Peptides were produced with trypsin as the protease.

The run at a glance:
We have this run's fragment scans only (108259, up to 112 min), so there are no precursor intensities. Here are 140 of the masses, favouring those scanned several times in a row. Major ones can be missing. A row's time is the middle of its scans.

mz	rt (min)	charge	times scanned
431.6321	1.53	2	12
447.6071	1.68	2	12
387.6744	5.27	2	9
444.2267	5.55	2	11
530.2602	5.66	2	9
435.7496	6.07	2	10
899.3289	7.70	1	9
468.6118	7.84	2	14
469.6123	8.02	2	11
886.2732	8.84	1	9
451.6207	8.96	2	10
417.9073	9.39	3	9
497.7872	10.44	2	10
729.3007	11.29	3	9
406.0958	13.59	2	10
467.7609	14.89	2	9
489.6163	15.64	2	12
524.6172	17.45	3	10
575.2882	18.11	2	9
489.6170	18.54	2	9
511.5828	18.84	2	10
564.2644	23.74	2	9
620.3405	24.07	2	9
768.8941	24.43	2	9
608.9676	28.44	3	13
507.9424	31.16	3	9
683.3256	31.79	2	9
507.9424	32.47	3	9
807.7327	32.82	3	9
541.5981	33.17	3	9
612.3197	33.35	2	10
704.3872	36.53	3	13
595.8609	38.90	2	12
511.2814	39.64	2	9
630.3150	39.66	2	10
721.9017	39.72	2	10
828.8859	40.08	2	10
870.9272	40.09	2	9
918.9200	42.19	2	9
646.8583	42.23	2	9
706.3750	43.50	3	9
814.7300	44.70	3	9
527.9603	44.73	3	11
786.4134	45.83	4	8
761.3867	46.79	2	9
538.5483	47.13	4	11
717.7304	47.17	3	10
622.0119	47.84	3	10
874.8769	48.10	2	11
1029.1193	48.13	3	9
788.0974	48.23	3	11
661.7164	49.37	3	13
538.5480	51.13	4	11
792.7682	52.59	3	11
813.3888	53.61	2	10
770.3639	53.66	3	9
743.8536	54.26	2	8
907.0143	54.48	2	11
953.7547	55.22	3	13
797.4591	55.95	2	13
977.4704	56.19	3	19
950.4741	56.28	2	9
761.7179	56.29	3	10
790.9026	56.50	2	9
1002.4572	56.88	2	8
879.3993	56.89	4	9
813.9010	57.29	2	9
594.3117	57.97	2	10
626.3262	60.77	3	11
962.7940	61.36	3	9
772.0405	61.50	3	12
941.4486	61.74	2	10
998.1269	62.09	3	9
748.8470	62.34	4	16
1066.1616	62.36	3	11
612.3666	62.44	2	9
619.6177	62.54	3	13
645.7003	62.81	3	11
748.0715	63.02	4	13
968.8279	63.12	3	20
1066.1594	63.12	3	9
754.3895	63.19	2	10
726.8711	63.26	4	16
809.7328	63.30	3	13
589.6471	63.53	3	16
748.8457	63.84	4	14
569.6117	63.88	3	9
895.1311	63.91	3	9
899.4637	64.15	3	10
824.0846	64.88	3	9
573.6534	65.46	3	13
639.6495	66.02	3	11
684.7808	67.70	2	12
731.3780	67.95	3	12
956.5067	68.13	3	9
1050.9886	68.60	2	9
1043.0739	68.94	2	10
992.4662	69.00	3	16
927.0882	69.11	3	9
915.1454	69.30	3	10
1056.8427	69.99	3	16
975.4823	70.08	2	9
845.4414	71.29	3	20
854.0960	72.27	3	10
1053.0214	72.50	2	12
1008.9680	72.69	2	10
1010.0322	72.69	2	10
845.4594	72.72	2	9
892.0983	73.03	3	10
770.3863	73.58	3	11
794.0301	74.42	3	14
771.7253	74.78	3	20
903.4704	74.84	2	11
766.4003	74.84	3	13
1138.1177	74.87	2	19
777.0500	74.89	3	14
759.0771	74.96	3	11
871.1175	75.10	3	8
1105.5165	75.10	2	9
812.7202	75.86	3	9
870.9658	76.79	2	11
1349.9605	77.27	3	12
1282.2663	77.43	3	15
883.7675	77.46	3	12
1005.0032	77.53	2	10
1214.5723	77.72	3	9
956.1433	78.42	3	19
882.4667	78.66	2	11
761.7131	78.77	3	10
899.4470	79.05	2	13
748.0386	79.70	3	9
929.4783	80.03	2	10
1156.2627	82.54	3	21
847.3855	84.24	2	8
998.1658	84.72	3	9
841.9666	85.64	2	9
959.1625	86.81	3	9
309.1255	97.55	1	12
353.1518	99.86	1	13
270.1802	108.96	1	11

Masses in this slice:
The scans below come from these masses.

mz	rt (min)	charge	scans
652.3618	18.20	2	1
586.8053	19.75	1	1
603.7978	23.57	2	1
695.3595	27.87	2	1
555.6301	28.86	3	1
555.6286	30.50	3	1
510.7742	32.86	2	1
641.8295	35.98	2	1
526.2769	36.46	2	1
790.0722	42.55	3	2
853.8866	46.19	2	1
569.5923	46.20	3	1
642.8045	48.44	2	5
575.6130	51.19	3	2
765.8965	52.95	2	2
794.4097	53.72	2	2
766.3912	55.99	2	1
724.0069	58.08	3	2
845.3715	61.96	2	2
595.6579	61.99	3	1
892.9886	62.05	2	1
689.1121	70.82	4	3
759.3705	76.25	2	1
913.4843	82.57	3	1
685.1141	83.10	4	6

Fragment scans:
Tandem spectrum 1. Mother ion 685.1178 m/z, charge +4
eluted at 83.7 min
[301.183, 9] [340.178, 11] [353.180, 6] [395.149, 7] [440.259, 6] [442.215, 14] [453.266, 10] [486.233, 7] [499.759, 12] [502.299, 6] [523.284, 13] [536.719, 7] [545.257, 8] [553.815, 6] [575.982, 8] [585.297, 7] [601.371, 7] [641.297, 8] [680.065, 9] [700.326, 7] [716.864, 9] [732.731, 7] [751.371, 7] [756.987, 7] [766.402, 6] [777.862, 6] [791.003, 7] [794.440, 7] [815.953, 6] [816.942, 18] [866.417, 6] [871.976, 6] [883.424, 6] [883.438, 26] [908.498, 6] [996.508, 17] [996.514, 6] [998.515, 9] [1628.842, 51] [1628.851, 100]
Candidate: VGNC(+57.02)LPLELIPVGTMVHNIELHPGK (probable, 90%)
Explained peaks: 301.183 = y3 | 453.266 = int(LPLE) | 486.233 = int(PVGTM) | 641.297 = b6 | 716.864 = y13^2 | 766.402 = y14^2 | 866.417 = b8-17 | 883.438 = b8 | 996.514 = b9 | 1628.851 = y15

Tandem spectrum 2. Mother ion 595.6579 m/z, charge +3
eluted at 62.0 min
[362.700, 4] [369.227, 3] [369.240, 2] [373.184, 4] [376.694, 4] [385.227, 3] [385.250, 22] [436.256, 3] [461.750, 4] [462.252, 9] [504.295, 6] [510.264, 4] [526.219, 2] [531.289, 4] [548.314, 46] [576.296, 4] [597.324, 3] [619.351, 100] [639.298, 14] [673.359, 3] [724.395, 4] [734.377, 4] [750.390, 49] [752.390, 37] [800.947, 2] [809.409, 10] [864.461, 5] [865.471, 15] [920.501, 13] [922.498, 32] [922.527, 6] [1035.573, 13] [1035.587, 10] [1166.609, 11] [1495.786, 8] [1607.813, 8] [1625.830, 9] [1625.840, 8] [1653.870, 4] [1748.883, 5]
Candidate: ITGHTELIGLMAYPIR (secure, 99%)
Explained peaks: 373.184 = int(GLMA) | 376.694 = b7^2 | 385.250 = y3 | 461.750 = b9^2 | 510.264 = b5 | 531.289 = y4-17 | 548.314 = y4 | 619.351 = y5 | 639.298 = b6 | 724.395 = a7 | 734.377 = b7-18 | 750.390 = y6 | 752.390 = b7 | 865.471 = b8 | 920.501 = y8 | 922.498 = b9 | 1035.587 = b10 | 1166.609 = b11 | 1495.786 = y13-18 | 1653.870 = y15-18

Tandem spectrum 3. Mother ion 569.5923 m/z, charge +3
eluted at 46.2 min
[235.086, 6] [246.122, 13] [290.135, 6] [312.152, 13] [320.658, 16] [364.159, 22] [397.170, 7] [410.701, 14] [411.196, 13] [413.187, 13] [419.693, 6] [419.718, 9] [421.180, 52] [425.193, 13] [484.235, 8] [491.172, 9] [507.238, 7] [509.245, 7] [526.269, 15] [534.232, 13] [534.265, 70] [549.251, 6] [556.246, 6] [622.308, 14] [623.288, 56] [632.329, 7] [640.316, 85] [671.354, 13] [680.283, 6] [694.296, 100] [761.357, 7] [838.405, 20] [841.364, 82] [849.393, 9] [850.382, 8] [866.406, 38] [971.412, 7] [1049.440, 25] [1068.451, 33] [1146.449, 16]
Candidate: QFHINPEFC(+57.02)IGC(+57.02)GK (secure, 99%)
Explained peaks: 312.152 = b5-17^2 | 320.658 = b5^2 | 364.159 = y3 | 413.187 = b3 | 421.180 = y4 | 425.193 = b7-17^2 | 507.238 = b8^2 | 509.245 = b4-17 | 526.269 = b4 | 534.232 = y9^2 | 534.265 = y5 | 622.308 = b5-18 | 623.288 = b5-17 | 640.316 = b5 | 694.296 = y6 | 838.405 = a7 | 841.364 = y7 | 849.393 = b7-17 | 866.406 = b7 | 1049.440 = y9-18

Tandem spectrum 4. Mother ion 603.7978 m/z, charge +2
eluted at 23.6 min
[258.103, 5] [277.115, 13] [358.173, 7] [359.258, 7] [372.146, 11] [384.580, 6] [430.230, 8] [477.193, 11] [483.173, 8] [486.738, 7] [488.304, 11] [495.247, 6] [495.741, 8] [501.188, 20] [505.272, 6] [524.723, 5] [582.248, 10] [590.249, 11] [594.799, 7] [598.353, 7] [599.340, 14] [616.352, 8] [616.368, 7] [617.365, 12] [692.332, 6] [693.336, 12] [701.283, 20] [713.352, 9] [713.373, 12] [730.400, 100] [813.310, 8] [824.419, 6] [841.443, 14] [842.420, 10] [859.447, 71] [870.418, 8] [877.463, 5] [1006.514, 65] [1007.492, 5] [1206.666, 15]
Candidate: EAFENQEVLK (secure, 99%)
Explained peaks: 277.115 = int(FE) | 359.258 = y3 | 372.146 = int(ENQ) | 430.230 = y7^2 | 477.193 = b4 | 488.304 = y4 | 495.247 = y8-17^2 | 501.188 = int(ENQE) | 594.799 = precursor-18^2 | 598.353 = y5-18 | 599.340 = y5-17 | 616.368 = y5 | 701.283 = b6-18 | 713.373 = y6-17 | 730.400 = y6 | 841.443 = y7-18 | 842.420 = y7-17 | 859.447 = y7 | 1006.514 = y8

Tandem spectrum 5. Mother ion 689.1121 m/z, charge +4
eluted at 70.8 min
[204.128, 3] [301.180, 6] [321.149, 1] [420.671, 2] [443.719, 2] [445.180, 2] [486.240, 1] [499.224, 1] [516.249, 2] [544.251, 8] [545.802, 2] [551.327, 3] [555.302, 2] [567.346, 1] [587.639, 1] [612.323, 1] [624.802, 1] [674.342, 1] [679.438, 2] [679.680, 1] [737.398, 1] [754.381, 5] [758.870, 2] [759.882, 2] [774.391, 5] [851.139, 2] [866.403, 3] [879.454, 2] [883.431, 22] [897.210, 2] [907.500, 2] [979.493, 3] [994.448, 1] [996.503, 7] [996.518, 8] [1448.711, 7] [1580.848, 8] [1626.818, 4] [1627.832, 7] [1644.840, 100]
Compared with scan 1, the neutral mass is about 15.98 Da heavier. The peaks in common include scan 1's b8, b9 and y3. Shifted by that mass, divided by the ion's charge: scan 1's y14^2 to 774.391, y15 to 1644.840.
Candidate: VGNC(+57.02)LPLELIPVGTM(+15.99)VHNIELHPGK (probable, 90%)
Explained peaks: 301.180 = y3 | 445.180 = int(GNC(+57.02)L) | 544.251 = b5 | 551.327 = y5 | 737.398 = y20^3 | 754.381 = b7 | 774.391 = y14^2 | 866.403 = b8-17 | 879.454 = y16^2 | 883.431 = b8 | 907.500 = y8 | 979.493 = b9-17 | 996.518 = b9 | 1448.711 = y13 | 1580.848 = y15-64 | 1626.818 = y15-18 | 1627.832 = y15-17 | 1644.840 = y15

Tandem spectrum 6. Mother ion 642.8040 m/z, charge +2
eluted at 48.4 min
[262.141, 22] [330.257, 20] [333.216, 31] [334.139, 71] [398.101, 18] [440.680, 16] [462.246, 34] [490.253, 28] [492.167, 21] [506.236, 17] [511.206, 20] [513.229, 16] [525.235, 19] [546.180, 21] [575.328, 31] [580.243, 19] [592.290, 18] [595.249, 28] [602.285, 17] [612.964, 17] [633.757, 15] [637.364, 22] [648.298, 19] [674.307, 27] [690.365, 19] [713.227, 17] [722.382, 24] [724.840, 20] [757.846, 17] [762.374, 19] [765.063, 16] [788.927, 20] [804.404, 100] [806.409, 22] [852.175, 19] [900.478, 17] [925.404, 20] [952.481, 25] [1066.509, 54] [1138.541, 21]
Candidate: FADFNDLESVK (secure, 99%)
Explained peaks: 333.216 = y3 | 334.139 = b3 | 492.167 = int(DFND) | 525.235 = y9-17^2 | 595.249 = b5 | 690.365 = y6 | 804.404 = y7 | 1066.509 = y9

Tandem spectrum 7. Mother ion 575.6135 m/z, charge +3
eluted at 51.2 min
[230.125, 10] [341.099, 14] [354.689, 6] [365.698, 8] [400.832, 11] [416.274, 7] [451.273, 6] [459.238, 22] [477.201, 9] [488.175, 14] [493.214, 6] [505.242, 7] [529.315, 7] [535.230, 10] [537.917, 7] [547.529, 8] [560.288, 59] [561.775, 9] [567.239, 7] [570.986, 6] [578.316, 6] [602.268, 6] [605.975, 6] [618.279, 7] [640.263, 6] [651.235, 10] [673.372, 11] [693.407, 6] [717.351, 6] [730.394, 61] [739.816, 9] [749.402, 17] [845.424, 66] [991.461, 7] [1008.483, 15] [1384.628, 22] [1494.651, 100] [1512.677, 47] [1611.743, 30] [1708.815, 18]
Candidate: LVQDNFYDGLTFHR (secure, 99%)
Explained peaks: 230.125 = y3^2 | 365.698 = y6^2 | 459.238 = y3 | 537.917 = y13^3 | 560.288 = y4 | 673.372 = y5 | 717.351 = b6 | 730.394 = y6 | 845.424 = y7 | 991.461 = y8-17 | 1008.483 = y8 | 1384.628 = y11 | 1512.677 = y12 | 1611.743 = y13

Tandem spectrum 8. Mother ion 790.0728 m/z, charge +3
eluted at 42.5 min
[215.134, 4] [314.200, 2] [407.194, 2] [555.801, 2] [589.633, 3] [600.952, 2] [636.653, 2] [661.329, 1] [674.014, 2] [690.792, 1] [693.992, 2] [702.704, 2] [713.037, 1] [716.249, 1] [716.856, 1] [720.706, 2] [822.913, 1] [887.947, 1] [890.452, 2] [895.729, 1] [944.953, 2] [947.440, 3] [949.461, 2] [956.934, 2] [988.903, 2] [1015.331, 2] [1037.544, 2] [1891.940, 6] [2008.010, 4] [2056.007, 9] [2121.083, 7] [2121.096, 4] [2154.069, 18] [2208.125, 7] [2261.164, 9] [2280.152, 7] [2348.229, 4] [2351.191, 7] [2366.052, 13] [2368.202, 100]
Candidate: TIVYNVNHETLTKEDHIISAA (uncertain, 50%)
Explained peaks: 1891.940 = y17 | 2008.010 = b17 | 2121.096 = b18 | 2154.069 = y19 | 2208.125 = b19 | 2261.164 = b20-18 | 2368.202 = precursor

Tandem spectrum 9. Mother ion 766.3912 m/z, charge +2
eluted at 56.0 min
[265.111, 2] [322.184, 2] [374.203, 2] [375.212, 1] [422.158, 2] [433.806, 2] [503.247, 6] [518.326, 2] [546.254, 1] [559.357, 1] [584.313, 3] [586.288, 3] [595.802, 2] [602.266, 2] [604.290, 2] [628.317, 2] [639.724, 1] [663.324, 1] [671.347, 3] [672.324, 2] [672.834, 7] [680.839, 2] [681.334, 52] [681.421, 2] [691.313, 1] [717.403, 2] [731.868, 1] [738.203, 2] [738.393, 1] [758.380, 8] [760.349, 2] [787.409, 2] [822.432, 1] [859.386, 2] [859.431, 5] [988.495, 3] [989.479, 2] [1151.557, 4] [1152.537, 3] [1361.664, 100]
Candidate: AVPIYQ(+0.98)TSSYVFR (probable, 95%)
Explained peaks: 322.184 = y2 | 374.203 = int(PIY) | 503.247 = int(PIYQ(+0.98)) | 584.313 = y4 | 604.290 = int(PIYQ(+0.98)T) | 671.347 = y5 | 672.324 = y11-18^2 | 672.834 = y11-17^2 | 681.334 = y11^2 | 758.380 = y6 | 859.431 = y7 | 1361.664 = y11

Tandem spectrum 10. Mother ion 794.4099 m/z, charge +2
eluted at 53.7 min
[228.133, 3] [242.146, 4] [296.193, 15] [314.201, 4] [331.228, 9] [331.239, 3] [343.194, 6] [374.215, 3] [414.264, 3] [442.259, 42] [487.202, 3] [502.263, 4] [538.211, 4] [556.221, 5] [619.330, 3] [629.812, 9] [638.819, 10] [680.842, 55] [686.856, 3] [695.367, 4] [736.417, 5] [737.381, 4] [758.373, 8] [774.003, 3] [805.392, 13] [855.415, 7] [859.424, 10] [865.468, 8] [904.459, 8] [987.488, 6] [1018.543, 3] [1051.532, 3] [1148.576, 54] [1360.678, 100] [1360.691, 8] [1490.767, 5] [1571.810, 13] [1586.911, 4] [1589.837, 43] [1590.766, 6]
Candidate: (+57.02)-AVPIYQTSSYVFR (outside chance, 35%)
Explained peaks: 228.133 = b2 | 680.842 = y11^2 | 758.373 = y6 | 859.424 = y7 | 987.488 = y8 | 1360.691 = y11

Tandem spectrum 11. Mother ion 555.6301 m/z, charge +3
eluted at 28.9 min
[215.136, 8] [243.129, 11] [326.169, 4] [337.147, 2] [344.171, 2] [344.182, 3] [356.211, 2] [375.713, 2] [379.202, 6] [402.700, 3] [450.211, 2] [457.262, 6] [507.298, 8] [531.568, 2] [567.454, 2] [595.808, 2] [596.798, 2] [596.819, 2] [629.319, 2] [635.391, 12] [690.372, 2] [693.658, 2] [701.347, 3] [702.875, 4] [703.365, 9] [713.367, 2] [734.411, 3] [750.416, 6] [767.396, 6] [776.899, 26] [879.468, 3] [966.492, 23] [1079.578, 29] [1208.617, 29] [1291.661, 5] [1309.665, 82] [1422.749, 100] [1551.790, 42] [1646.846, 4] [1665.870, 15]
Candidate: IEITEISEDKKFGR (uncertain, 50%); else IEITELSEDKKFGR (uncertain, 50%)
The I/L forms fit the peaks equally well.
Explained peaks, assuming the first: 215.136 = a2 | 243.129 = b2 | 326.169 = int(EIT-18) | 344.182 = int(EIT) | 356.211 = b3 | 375.713 = y6^2 | 379.202 = y3 | 457.262 = b4 | 507.298 = y4 | 595.808 = y10-18^2 | 635.391 = y5 | 702.875 = y12-18^2 | 703.365 = y12-17^2 | 750.416 = y6 | 767.396 = y13-18^2 | 879.468 = y7 | 966.492 = y8 | 1079.578 = y9 | 1208.617 = y10 | 1291.661 = y11-18 | 1309.665 = y11 | 1422.749 = y12 | 1551.790 = y13

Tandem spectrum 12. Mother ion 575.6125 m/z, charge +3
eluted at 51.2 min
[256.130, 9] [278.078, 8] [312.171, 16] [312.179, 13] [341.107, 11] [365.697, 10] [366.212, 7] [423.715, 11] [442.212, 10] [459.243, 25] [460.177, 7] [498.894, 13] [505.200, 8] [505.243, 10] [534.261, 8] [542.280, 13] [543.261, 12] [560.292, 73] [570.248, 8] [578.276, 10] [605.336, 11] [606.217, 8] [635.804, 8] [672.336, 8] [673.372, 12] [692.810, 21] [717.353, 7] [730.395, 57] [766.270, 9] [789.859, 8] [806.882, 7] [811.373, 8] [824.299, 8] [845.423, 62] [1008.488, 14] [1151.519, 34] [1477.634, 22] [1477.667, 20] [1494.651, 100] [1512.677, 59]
The same precursor as scan 7 and at about the same time. The peaks in common include that scan's y3, y4, y5, y6, y6^2, y7, y8 and y12.
Candidate: LVQDNFYDGLTFHR (secure, 99%)
Explained peaks: 312.179 = y2 | 365.697 = y6^2 | 442.212 = y3-17 | 459.243 = y3 | 505.200 = int(QDNF) | 542.280 = y4-18 | 543.261 = y4-17 | 560.292 = y4 | 578.276 = y9^2 | 673.372 = y5 | 692.810 = y11^2 | 717.353 = b6 | 730.395 = y6 | 845.423 = y7 | 1008.488 = y8 | 1494.651 = y12-18 | 1512.677 = y12

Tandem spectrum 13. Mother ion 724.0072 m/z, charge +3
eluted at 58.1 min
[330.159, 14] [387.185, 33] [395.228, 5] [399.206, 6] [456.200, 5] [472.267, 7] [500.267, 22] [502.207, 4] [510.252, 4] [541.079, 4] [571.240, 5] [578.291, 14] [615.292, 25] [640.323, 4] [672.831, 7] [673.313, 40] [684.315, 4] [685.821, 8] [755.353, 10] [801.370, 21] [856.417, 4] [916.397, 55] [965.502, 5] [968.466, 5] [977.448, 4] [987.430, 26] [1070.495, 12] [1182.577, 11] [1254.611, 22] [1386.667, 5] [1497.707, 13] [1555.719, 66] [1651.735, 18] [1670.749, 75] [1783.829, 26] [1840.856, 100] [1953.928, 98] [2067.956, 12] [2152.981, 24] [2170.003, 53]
Candidate: TDLGIDPDKDLADQYDFTK (secure, 99%)
Explained peaks: 330.159 = b3 | 387.185 = b4 | 395.228 = y3 | 500.267 = b5 | 510.252 = y4 | 615.292 = b6 | 640.323 = int(PDKDLA) | 673.313 = y5 | 801.370 = y6 | 916.397 = y7 | 968.466 = y17-18^2 | 987.430 = y8 | 1070.495 = b10 | 1254.611 = b12 | 1497.707 = b14 | 1555.719 = y13 | 1670.749 = y14 | 1783.829 = y15 | 1840.856 = y16 | 1953.928 = y17 | 2170.003 = precursor

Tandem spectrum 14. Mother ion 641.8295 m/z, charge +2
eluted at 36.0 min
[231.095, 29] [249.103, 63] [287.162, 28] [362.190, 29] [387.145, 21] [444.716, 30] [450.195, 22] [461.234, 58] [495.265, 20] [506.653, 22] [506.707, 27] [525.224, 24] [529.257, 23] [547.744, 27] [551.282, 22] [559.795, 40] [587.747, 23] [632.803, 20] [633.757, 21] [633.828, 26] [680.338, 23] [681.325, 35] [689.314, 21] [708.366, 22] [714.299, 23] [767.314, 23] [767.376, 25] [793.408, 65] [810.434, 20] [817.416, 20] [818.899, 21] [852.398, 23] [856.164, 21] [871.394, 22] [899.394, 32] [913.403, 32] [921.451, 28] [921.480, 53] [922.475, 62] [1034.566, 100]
Candidate: NVTVHEIQITE (uncertain, 55%)
Explained peaks: 231.095 = y2-18 | 362.190 = y3 | 461.234 = b8^2 | 559.795 = b10-17^2 | 680.338 = b6 | 793.408 = b7 | 852.398 = y7-17 | 921.480 = b8 | 1034.566 = b9

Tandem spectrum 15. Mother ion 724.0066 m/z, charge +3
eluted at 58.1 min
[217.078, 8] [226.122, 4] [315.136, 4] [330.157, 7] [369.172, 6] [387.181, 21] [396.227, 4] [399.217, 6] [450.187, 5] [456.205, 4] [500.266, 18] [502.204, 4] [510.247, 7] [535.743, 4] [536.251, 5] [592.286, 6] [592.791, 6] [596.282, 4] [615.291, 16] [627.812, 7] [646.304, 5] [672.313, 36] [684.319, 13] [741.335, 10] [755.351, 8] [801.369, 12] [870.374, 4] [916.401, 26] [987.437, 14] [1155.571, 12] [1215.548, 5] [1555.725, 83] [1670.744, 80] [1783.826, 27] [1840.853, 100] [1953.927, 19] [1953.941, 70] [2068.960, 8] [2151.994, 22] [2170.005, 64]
Same precursor as scan 13 and at about the same time. The peaks in common include that scan's y6, y7, y8, y13, y14, y15, y16 and y17.
Candidate: TDLGIDPDKDLADQYDFTK (secure, 99%)
Explained peaks: 217.078 = b2 | 369.172 = b4-18 | 387.181 = b4 | 450.187 = y7-17^2 | 456.205 = int(DPDK) | 500.266 = b5 | 510.247 = y4 | 535.743 = b10^2 | 592.286 = b11^2 | 592.791 = b11^2 iso1 | 615.291 = b6 | 627.812 = b12^2 | 672.313 = y11^2 | 801.369 = y6 | 916.401 = y7 | 987.437 = y8 | 1215.548 = y10 | 1555.725 = y13 | 1670.744 = y14 | 1783.826 = y15 | 1840.853 = y16 | 1953.941 = y17 | 2068.960 = y18 | 2170.005 = precursor

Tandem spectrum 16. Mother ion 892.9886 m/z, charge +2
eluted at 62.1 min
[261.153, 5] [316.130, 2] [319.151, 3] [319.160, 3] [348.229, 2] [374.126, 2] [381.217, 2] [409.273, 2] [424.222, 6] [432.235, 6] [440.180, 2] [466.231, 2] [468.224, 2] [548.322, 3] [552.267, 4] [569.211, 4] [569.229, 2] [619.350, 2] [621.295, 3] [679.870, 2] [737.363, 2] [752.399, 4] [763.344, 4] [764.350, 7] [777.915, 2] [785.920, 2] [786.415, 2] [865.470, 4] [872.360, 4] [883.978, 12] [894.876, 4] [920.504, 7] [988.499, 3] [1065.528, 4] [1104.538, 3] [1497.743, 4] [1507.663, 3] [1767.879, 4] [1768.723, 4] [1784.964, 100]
Same neutral mass as scan 2, at another charge and at about the same time. Recurring here: that scan's b7, b8, y4, y5 and y8.
Candidate: ITGHTELIGLMAYPIR (probable, 90%)
Explained peaks: 548.322 = y4 | 619.350 = y5 | 621.295 = b6-18 | 679.870 = y12-18^2 | 752.399 = b7 | 785.920 = y14^2 | 786.415 = y14^2 iso1 | 865.470 = b8 | 883.978 = precursor-18^2 | 920.504 = y8 | 1784.964 = precursor

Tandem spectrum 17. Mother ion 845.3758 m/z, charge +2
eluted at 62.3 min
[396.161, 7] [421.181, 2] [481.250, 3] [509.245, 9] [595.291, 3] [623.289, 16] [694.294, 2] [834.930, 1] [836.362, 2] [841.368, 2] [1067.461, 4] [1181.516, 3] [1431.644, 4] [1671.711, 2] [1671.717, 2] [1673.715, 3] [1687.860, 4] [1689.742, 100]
Relative to scan 3, the neutral mass is about 17.02 Da lighter. Recurring here: scan 3's y4, y6 and y7. Moved by the same mass: scan 3's b3 to 396.161, b4 to 509.245, b5 to 623.289.
Candidate: (-17.03)-QFHINPEFC(+57.02)IGC(+57.02)GK (secure, 99%)
Explained peaks: 396.161 = b3 | 421.181 = y4 | 481.250 = a4 | 509.245 = b4 | 595.291 = a5 | 623.289 = b5 | 694.294 = y6 | 836.362 = precursor-18^2 | 841.368 = y7 | 1067.461 = y9 | 1181.516 = y10 | 1431.644 = y12 | 1689.742 = precursor

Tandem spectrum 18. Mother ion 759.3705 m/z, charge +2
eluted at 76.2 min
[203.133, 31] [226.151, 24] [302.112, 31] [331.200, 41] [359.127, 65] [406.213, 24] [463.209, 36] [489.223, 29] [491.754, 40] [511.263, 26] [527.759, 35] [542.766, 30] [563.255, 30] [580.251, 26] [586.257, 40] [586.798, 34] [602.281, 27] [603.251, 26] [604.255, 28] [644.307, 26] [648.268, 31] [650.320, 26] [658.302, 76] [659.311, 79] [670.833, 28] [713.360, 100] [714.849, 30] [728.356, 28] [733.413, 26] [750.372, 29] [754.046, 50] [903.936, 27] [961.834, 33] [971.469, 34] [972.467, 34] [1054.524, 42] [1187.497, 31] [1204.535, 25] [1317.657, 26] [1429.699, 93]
Candidate: unidentified

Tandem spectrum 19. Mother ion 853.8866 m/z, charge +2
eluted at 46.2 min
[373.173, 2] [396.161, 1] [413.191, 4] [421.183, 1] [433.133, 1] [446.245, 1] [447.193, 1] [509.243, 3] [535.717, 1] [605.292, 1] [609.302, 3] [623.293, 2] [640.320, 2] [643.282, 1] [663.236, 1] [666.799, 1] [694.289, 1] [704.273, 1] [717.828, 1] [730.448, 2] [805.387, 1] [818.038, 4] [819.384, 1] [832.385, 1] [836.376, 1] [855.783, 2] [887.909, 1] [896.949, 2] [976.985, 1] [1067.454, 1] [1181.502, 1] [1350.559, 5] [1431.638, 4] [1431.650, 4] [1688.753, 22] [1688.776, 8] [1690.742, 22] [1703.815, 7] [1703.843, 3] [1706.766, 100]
The same neutral mass as scan 3, at another charge and at about the same time. The peaks in common include that scan's b3, b5, y4 and y6.
Candidate: QFHINPEFC(+57.02)IGC(+57.02)GK (probable, 90%)
Explained peaks: 396.161 = b3-17 | 413.191 = b3 | 421.183 = y4 | 509.243 = b4-17 | 623.293 = b5-17 | 640.320 = b5 | 694.289 = y6 | 1067.454 = y9 | 1181.502 = y10 | 1431.650 = y12 | 1706.766 = precursor

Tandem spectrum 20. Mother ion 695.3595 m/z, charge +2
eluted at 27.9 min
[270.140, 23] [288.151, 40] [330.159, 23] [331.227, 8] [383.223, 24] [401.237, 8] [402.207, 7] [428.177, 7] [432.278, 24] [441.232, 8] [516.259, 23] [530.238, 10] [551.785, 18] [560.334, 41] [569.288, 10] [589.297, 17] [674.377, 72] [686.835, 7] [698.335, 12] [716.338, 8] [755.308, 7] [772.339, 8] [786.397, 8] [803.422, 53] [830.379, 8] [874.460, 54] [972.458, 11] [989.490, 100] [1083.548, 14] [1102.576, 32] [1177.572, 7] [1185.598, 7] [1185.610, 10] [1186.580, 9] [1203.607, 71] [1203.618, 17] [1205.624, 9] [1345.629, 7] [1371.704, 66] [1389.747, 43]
Candidate: SVTLDAENGATLAK (secure, 99%)
Explained peaks: 270.140 = b3-18 | 288.151 = b3 | 331.227 = y3 | 383.223 = b4-18 | 401.237 = b4 | 402.207 = y8^2 | 432.278 = y4 | 516.259 = b5 | 551.785 = y11^2 | 560.334 = y6 | 569.288 = b6-18 | 674.377 = y7 | 686.835 = precursor-17^2 | 698.335 = b7-18 | 716.338 = b7 | 786.397 = y8-17 | 803.422 = y8 | 830.379 = b8 | 874.460 = y9 | 972.458 = y10-17 | 989.490 = y10 | 1102.576 = y11 | 1185.610 = y12-18 | 1186.580 = y12-17 | 1203.618 = y12

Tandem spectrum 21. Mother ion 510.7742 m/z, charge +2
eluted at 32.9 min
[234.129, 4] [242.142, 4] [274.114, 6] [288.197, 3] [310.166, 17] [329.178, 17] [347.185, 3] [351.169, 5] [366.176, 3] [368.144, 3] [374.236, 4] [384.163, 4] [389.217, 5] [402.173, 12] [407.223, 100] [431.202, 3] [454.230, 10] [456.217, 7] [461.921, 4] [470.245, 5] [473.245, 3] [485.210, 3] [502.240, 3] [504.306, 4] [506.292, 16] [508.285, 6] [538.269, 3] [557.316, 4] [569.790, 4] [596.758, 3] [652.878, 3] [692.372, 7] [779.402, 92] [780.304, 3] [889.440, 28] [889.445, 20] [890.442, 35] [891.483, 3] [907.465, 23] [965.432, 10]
Candidate: IQSWVPYK (probable, 95%)
Explained peaks: 274.114 = int(SW) | 329.178 = b3 | 384.163 = int(QSW-18) | 389.217 = y3-18 | 402.173 = int(QSW) | 407.223 = y3 | 454.230 = y7^2 | 506.292 = y4 | 692.372 = y5 | 779.402 = y6 | 889.445 = y7-18 | 890.442 = y7-17 | 907.465 = y7

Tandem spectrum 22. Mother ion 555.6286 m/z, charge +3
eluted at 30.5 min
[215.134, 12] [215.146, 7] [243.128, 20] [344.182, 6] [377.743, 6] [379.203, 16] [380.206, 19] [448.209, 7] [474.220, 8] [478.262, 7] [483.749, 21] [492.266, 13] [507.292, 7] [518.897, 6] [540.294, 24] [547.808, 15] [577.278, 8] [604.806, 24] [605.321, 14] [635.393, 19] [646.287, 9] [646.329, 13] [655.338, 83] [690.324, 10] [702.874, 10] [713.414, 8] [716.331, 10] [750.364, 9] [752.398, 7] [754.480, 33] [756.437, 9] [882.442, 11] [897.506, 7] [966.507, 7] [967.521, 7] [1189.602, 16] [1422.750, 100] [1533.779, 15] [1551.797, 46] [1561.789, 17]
Candidate: IEITEISEDKKFGR (uncertain, 50%); else IEITELSEDKKFGR (uncertain, 50%)
The I/L forms fit the peaks equally well.
Explained peaks, assuming the first: 215.134 = a2 | 243.128 = b2 | 344.182 = int(EIT) | 379.203 = y3 | 483.749 = y8^2 | 507.292 = y4 | 540.294 = y9^2 | 604.806 = y10^2 | 635.393 = y5 | 646.329 = y11-18^2 | 655.338 = y11^2 | 702.874 = y12-18^2 | 966.507 = y8 | 1422.750 = y12 | 1533.779 = y13-18 | 1551.797 = y13

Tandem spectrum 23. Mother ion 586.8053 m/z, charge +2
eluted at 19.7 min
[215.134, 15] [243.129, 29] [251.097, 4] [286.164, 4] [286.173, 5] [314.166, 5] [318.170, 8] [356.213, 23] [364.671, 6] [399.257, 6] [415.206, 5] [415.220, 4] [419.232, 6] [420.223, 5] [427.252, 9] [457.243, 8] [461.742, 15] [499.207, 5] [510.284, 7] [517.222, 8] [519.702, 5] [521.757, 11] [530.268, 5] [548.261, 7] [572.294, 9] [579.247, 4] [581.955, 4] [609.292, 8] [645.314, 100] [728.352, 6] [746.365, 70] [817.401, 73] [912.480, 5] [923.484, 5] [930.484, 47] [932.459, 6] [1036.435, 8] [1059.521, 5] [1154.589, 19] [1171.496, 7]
Candidate: IELATPETGNK (secure, 99%)
Explained peaks: 215.134 = a2 | 243.129 = b2 | 286.173 = int(LAT) | 318.170 = y3 | 356.213 = b3 | 399.257 = a4 | 415.220 = int(ELAT) | 419.232 = y4 | 427.252 = b4 | 457.243 = y9-17^2 | 510.284 = b5-18 | 521.757 = y10-17^2 | 530.268 = y10^2 | 548.261 = y5 | 645.314 = y6 | 728.352 = y7-18 | 746.365 = y7 | 817.401 = y8 | 912.480 = b9 | 930.484 = y9 | 1059.521 = y10

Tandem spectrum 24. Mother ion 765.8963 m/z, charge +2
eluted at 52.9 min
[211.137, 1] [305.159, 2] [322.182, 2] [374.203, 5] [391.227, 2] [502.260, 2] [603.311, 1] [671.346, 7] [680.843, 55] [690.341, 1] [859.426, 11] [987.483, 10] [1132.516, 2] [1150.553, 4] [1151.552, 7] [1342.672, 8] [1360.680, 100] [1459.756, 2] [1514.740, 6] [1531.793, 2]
Relative to scan 9, the neutral mass is about 0.99 Da lighter. The peaks in common include scan 9's y2, y5 and y7. Shifted by that mass, divided by the ion's charge: that scan's y11 to 1360.680, y11^2 to 680.843.
Candidate: AVPIYQTSSYVFR (secure, 99%)
Explained peaks: 305.159 = y2-17 | 322.182 = y2 | 374.203 = int(PIY) | 502.260 = int(PIYQ) | 603.311 = int(PIYQT) | 671.346 = y5 | 680.843 = y11^2 | 690.341 = int(PIYQTS) | 859.426 = y7 | 987.483 = y8 | 1150.553 = y9 | 1342.672 = y11-18 | 1360.680 = y11 | 1459.756 = y12

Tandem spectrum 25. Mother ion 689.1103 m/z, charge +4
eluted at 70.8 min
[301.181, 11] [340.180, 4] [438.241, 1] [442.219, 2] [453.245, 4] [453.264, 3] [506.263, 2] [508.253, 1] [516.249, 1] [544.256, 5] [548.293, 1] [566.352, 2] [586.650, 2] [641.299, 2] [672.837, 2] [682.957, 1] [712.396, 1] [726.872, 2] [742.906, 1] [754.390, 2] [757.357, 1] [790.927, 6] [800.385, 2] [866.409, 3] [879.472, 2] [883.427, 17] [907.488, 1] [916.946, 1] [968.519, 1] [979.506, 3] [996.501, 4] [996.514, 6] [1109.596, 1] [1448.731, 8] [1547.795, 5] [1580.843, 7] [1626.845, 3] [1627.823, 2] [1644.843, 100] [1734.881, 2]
The same precursor as scan 5 and at about the same time. Recurring here: scan 5's b5, b7, b8, b9, y8, y13, y15 and y16^2.
Candidate: VGNC(+57.02)LPLELIPVGTM(+15.99)VHNIELHPGK (probable, 90%)
Explained peaks: 438.241 = y4 | 544.256 = b5 | 566.352 = int(PLELI) | 586.650 = y16^3 | 641.299 = b6 | 754.390 = b7 | 866.409 = b8-17 | 879.472 = y16^2 | 883.427 = b8 | 907.488 = y8 | 968.519 = a9 | 979.506 = b9-17 | 996.514 = b9 | 1109.596 = b10 | 1448.731 = y13 | 1547.795 = y14 | 1580.843 = y15-64 | 1626.845 = y15-18 | 1627.823 = y15-17 | 1644.843 = y15

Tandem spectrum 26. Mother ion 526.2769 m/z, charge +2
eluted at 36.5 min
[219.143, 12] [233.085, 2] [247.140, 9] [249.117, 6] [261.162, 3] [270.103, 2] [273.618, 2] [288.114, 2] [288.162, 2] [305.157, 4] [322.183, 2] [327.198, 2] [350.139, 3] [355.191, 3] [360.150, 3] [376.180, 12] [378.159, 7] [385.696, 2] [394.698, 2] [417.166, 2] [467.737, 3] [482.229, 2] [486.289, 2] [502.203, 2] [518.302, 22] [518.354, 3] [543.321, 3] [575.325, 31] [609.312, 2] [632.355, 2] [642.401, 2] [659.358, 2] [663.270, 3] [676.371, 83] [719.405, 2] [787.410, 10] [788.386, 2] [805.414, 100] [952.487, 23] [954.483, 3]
Candidate: VFETGPVFR (secure, 99%)
Explained peaks: 219.143 = a2 | 247.140 = b2 | 270.103 = int(ETG-18) | 288.114 = int(ETG) | 288.162 = y5^2 | 305.157 = y2-17 | 322.183 = y2 | 355.191 = int(TGPV) | 360.150 = int(FET-18) | 376.180 = b3 | 378.159 = int(FET) | 394.698 = y7-17^2 | 467.737 = y8-18^2 | 518.302 = y4 | 575.325 = y5 | 676.371 = y6 | 787.410 = y7-18 | 788.386 = y7-17 | 805.414 = y7 | 952.487 = y8

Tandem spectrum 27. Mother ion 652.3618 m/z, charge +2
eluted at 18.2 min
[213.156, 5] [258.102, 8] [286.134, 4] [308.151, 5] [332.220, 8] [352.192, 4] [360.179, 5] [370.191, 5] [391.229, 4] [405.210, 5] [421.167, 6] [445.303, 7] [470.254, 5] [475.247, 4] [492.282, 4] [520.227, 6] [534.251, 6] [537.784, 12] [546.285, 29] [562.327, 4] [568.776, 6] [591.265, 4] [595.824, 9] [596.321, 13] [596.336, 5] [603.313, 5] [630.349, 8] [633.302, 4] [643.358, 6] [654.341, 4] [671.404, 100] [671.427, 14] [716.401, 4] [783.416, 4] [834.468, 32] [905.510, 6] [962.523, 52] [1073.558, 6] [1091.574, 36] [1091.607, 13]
Candidate: IVEGAYPELGKK (secure, 99%)
Explained peaks: 213.156 = b2 | 421.167 = int(EGAY) | 445.303 = y4 | 470.254 = b5 | 537.784 = y10-17^2 | 546.285 = y10^2 | 595.824 = y11^2 | 596.321 = y11^2 iso1 | 643.358 = precursor-18^2 | 671.404 = y6 | 834.468 = y7 | 905.510 = y8 | 962.523 = y9 | 1073.558 = y10-18 | 1091.574 = y10

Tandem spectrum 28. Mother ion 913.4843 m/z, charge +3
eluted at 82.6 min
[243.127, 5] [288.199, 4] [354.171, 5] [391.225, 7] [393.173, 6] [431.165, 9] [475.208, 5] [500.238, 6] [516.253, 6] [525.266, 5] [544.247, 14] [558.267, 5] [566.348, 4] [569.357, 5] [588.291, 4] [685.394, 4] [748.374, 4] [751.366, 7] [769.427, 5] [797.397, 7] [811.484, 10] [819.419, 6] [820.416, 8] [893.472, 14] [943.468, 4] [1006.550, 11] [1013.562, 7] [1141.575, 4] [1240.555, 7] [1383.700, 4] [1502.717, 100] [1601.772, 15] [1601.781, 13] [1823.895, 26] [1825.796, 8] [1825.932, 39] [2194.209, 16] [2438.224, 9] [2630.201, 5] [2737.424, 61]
Candidate: none found

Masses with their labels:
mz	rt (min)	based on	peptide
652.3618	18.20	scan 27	IVEGAYPELGKK
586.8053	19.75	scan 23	IELATPETGNK
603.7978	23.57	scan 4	EAFENQEVLK
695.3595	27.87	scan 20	SVTLDAENGATLAK
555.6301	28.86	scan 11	IEITEISEDKKFGR (I or L uncertain)
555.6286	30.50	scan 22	IEITEISEDKKFGR (I or L uncertain)
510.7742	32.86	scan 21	IQSWVPYK
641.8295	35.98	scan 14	NVTVHEIQITE (uncertain)
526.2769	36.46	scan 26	VFETGPVFR
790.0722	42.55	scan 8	TIVYNVNHETLTKEDHIISAA (uncertain)
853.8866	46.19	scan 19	QFHINPEFC(+57.02)IGC(+57.02)GK
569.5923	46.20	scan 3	QFHINPEFC(+57.02)IGC(+57.02)GK
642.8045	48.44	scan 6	FADFNDLESVK
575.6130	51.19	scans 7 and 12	LVQDNFYDGLTFHR
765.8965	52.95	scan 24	AVPIYQTSSYVFR
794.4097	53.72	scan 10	(+57.02)-AVPIYQTSSYVFR (only a guess)
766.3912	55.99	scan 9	AVPIYQ(+0.98)TSSYVFR
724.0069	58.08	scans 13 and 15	TDLGIDPDKDLADQYDFTK
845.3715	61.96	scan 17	(-17.03)-QFHINPEFC(+57.02)IGC(+57.02)GK
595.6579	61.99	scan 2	ITGHTELIGLMAYPIR
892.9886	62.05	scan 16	ITGHTELIGLMAYPIR
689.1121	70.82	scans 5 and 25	VGNC(+57.02)LPLELIPVGTM(+15.99)VHNIELHPGK
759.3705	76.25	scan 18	unassigned
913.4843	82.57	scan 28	unassigned
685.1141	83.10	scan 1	VGNC(+57.02)LPLELIPVGTMVHNIELHPGK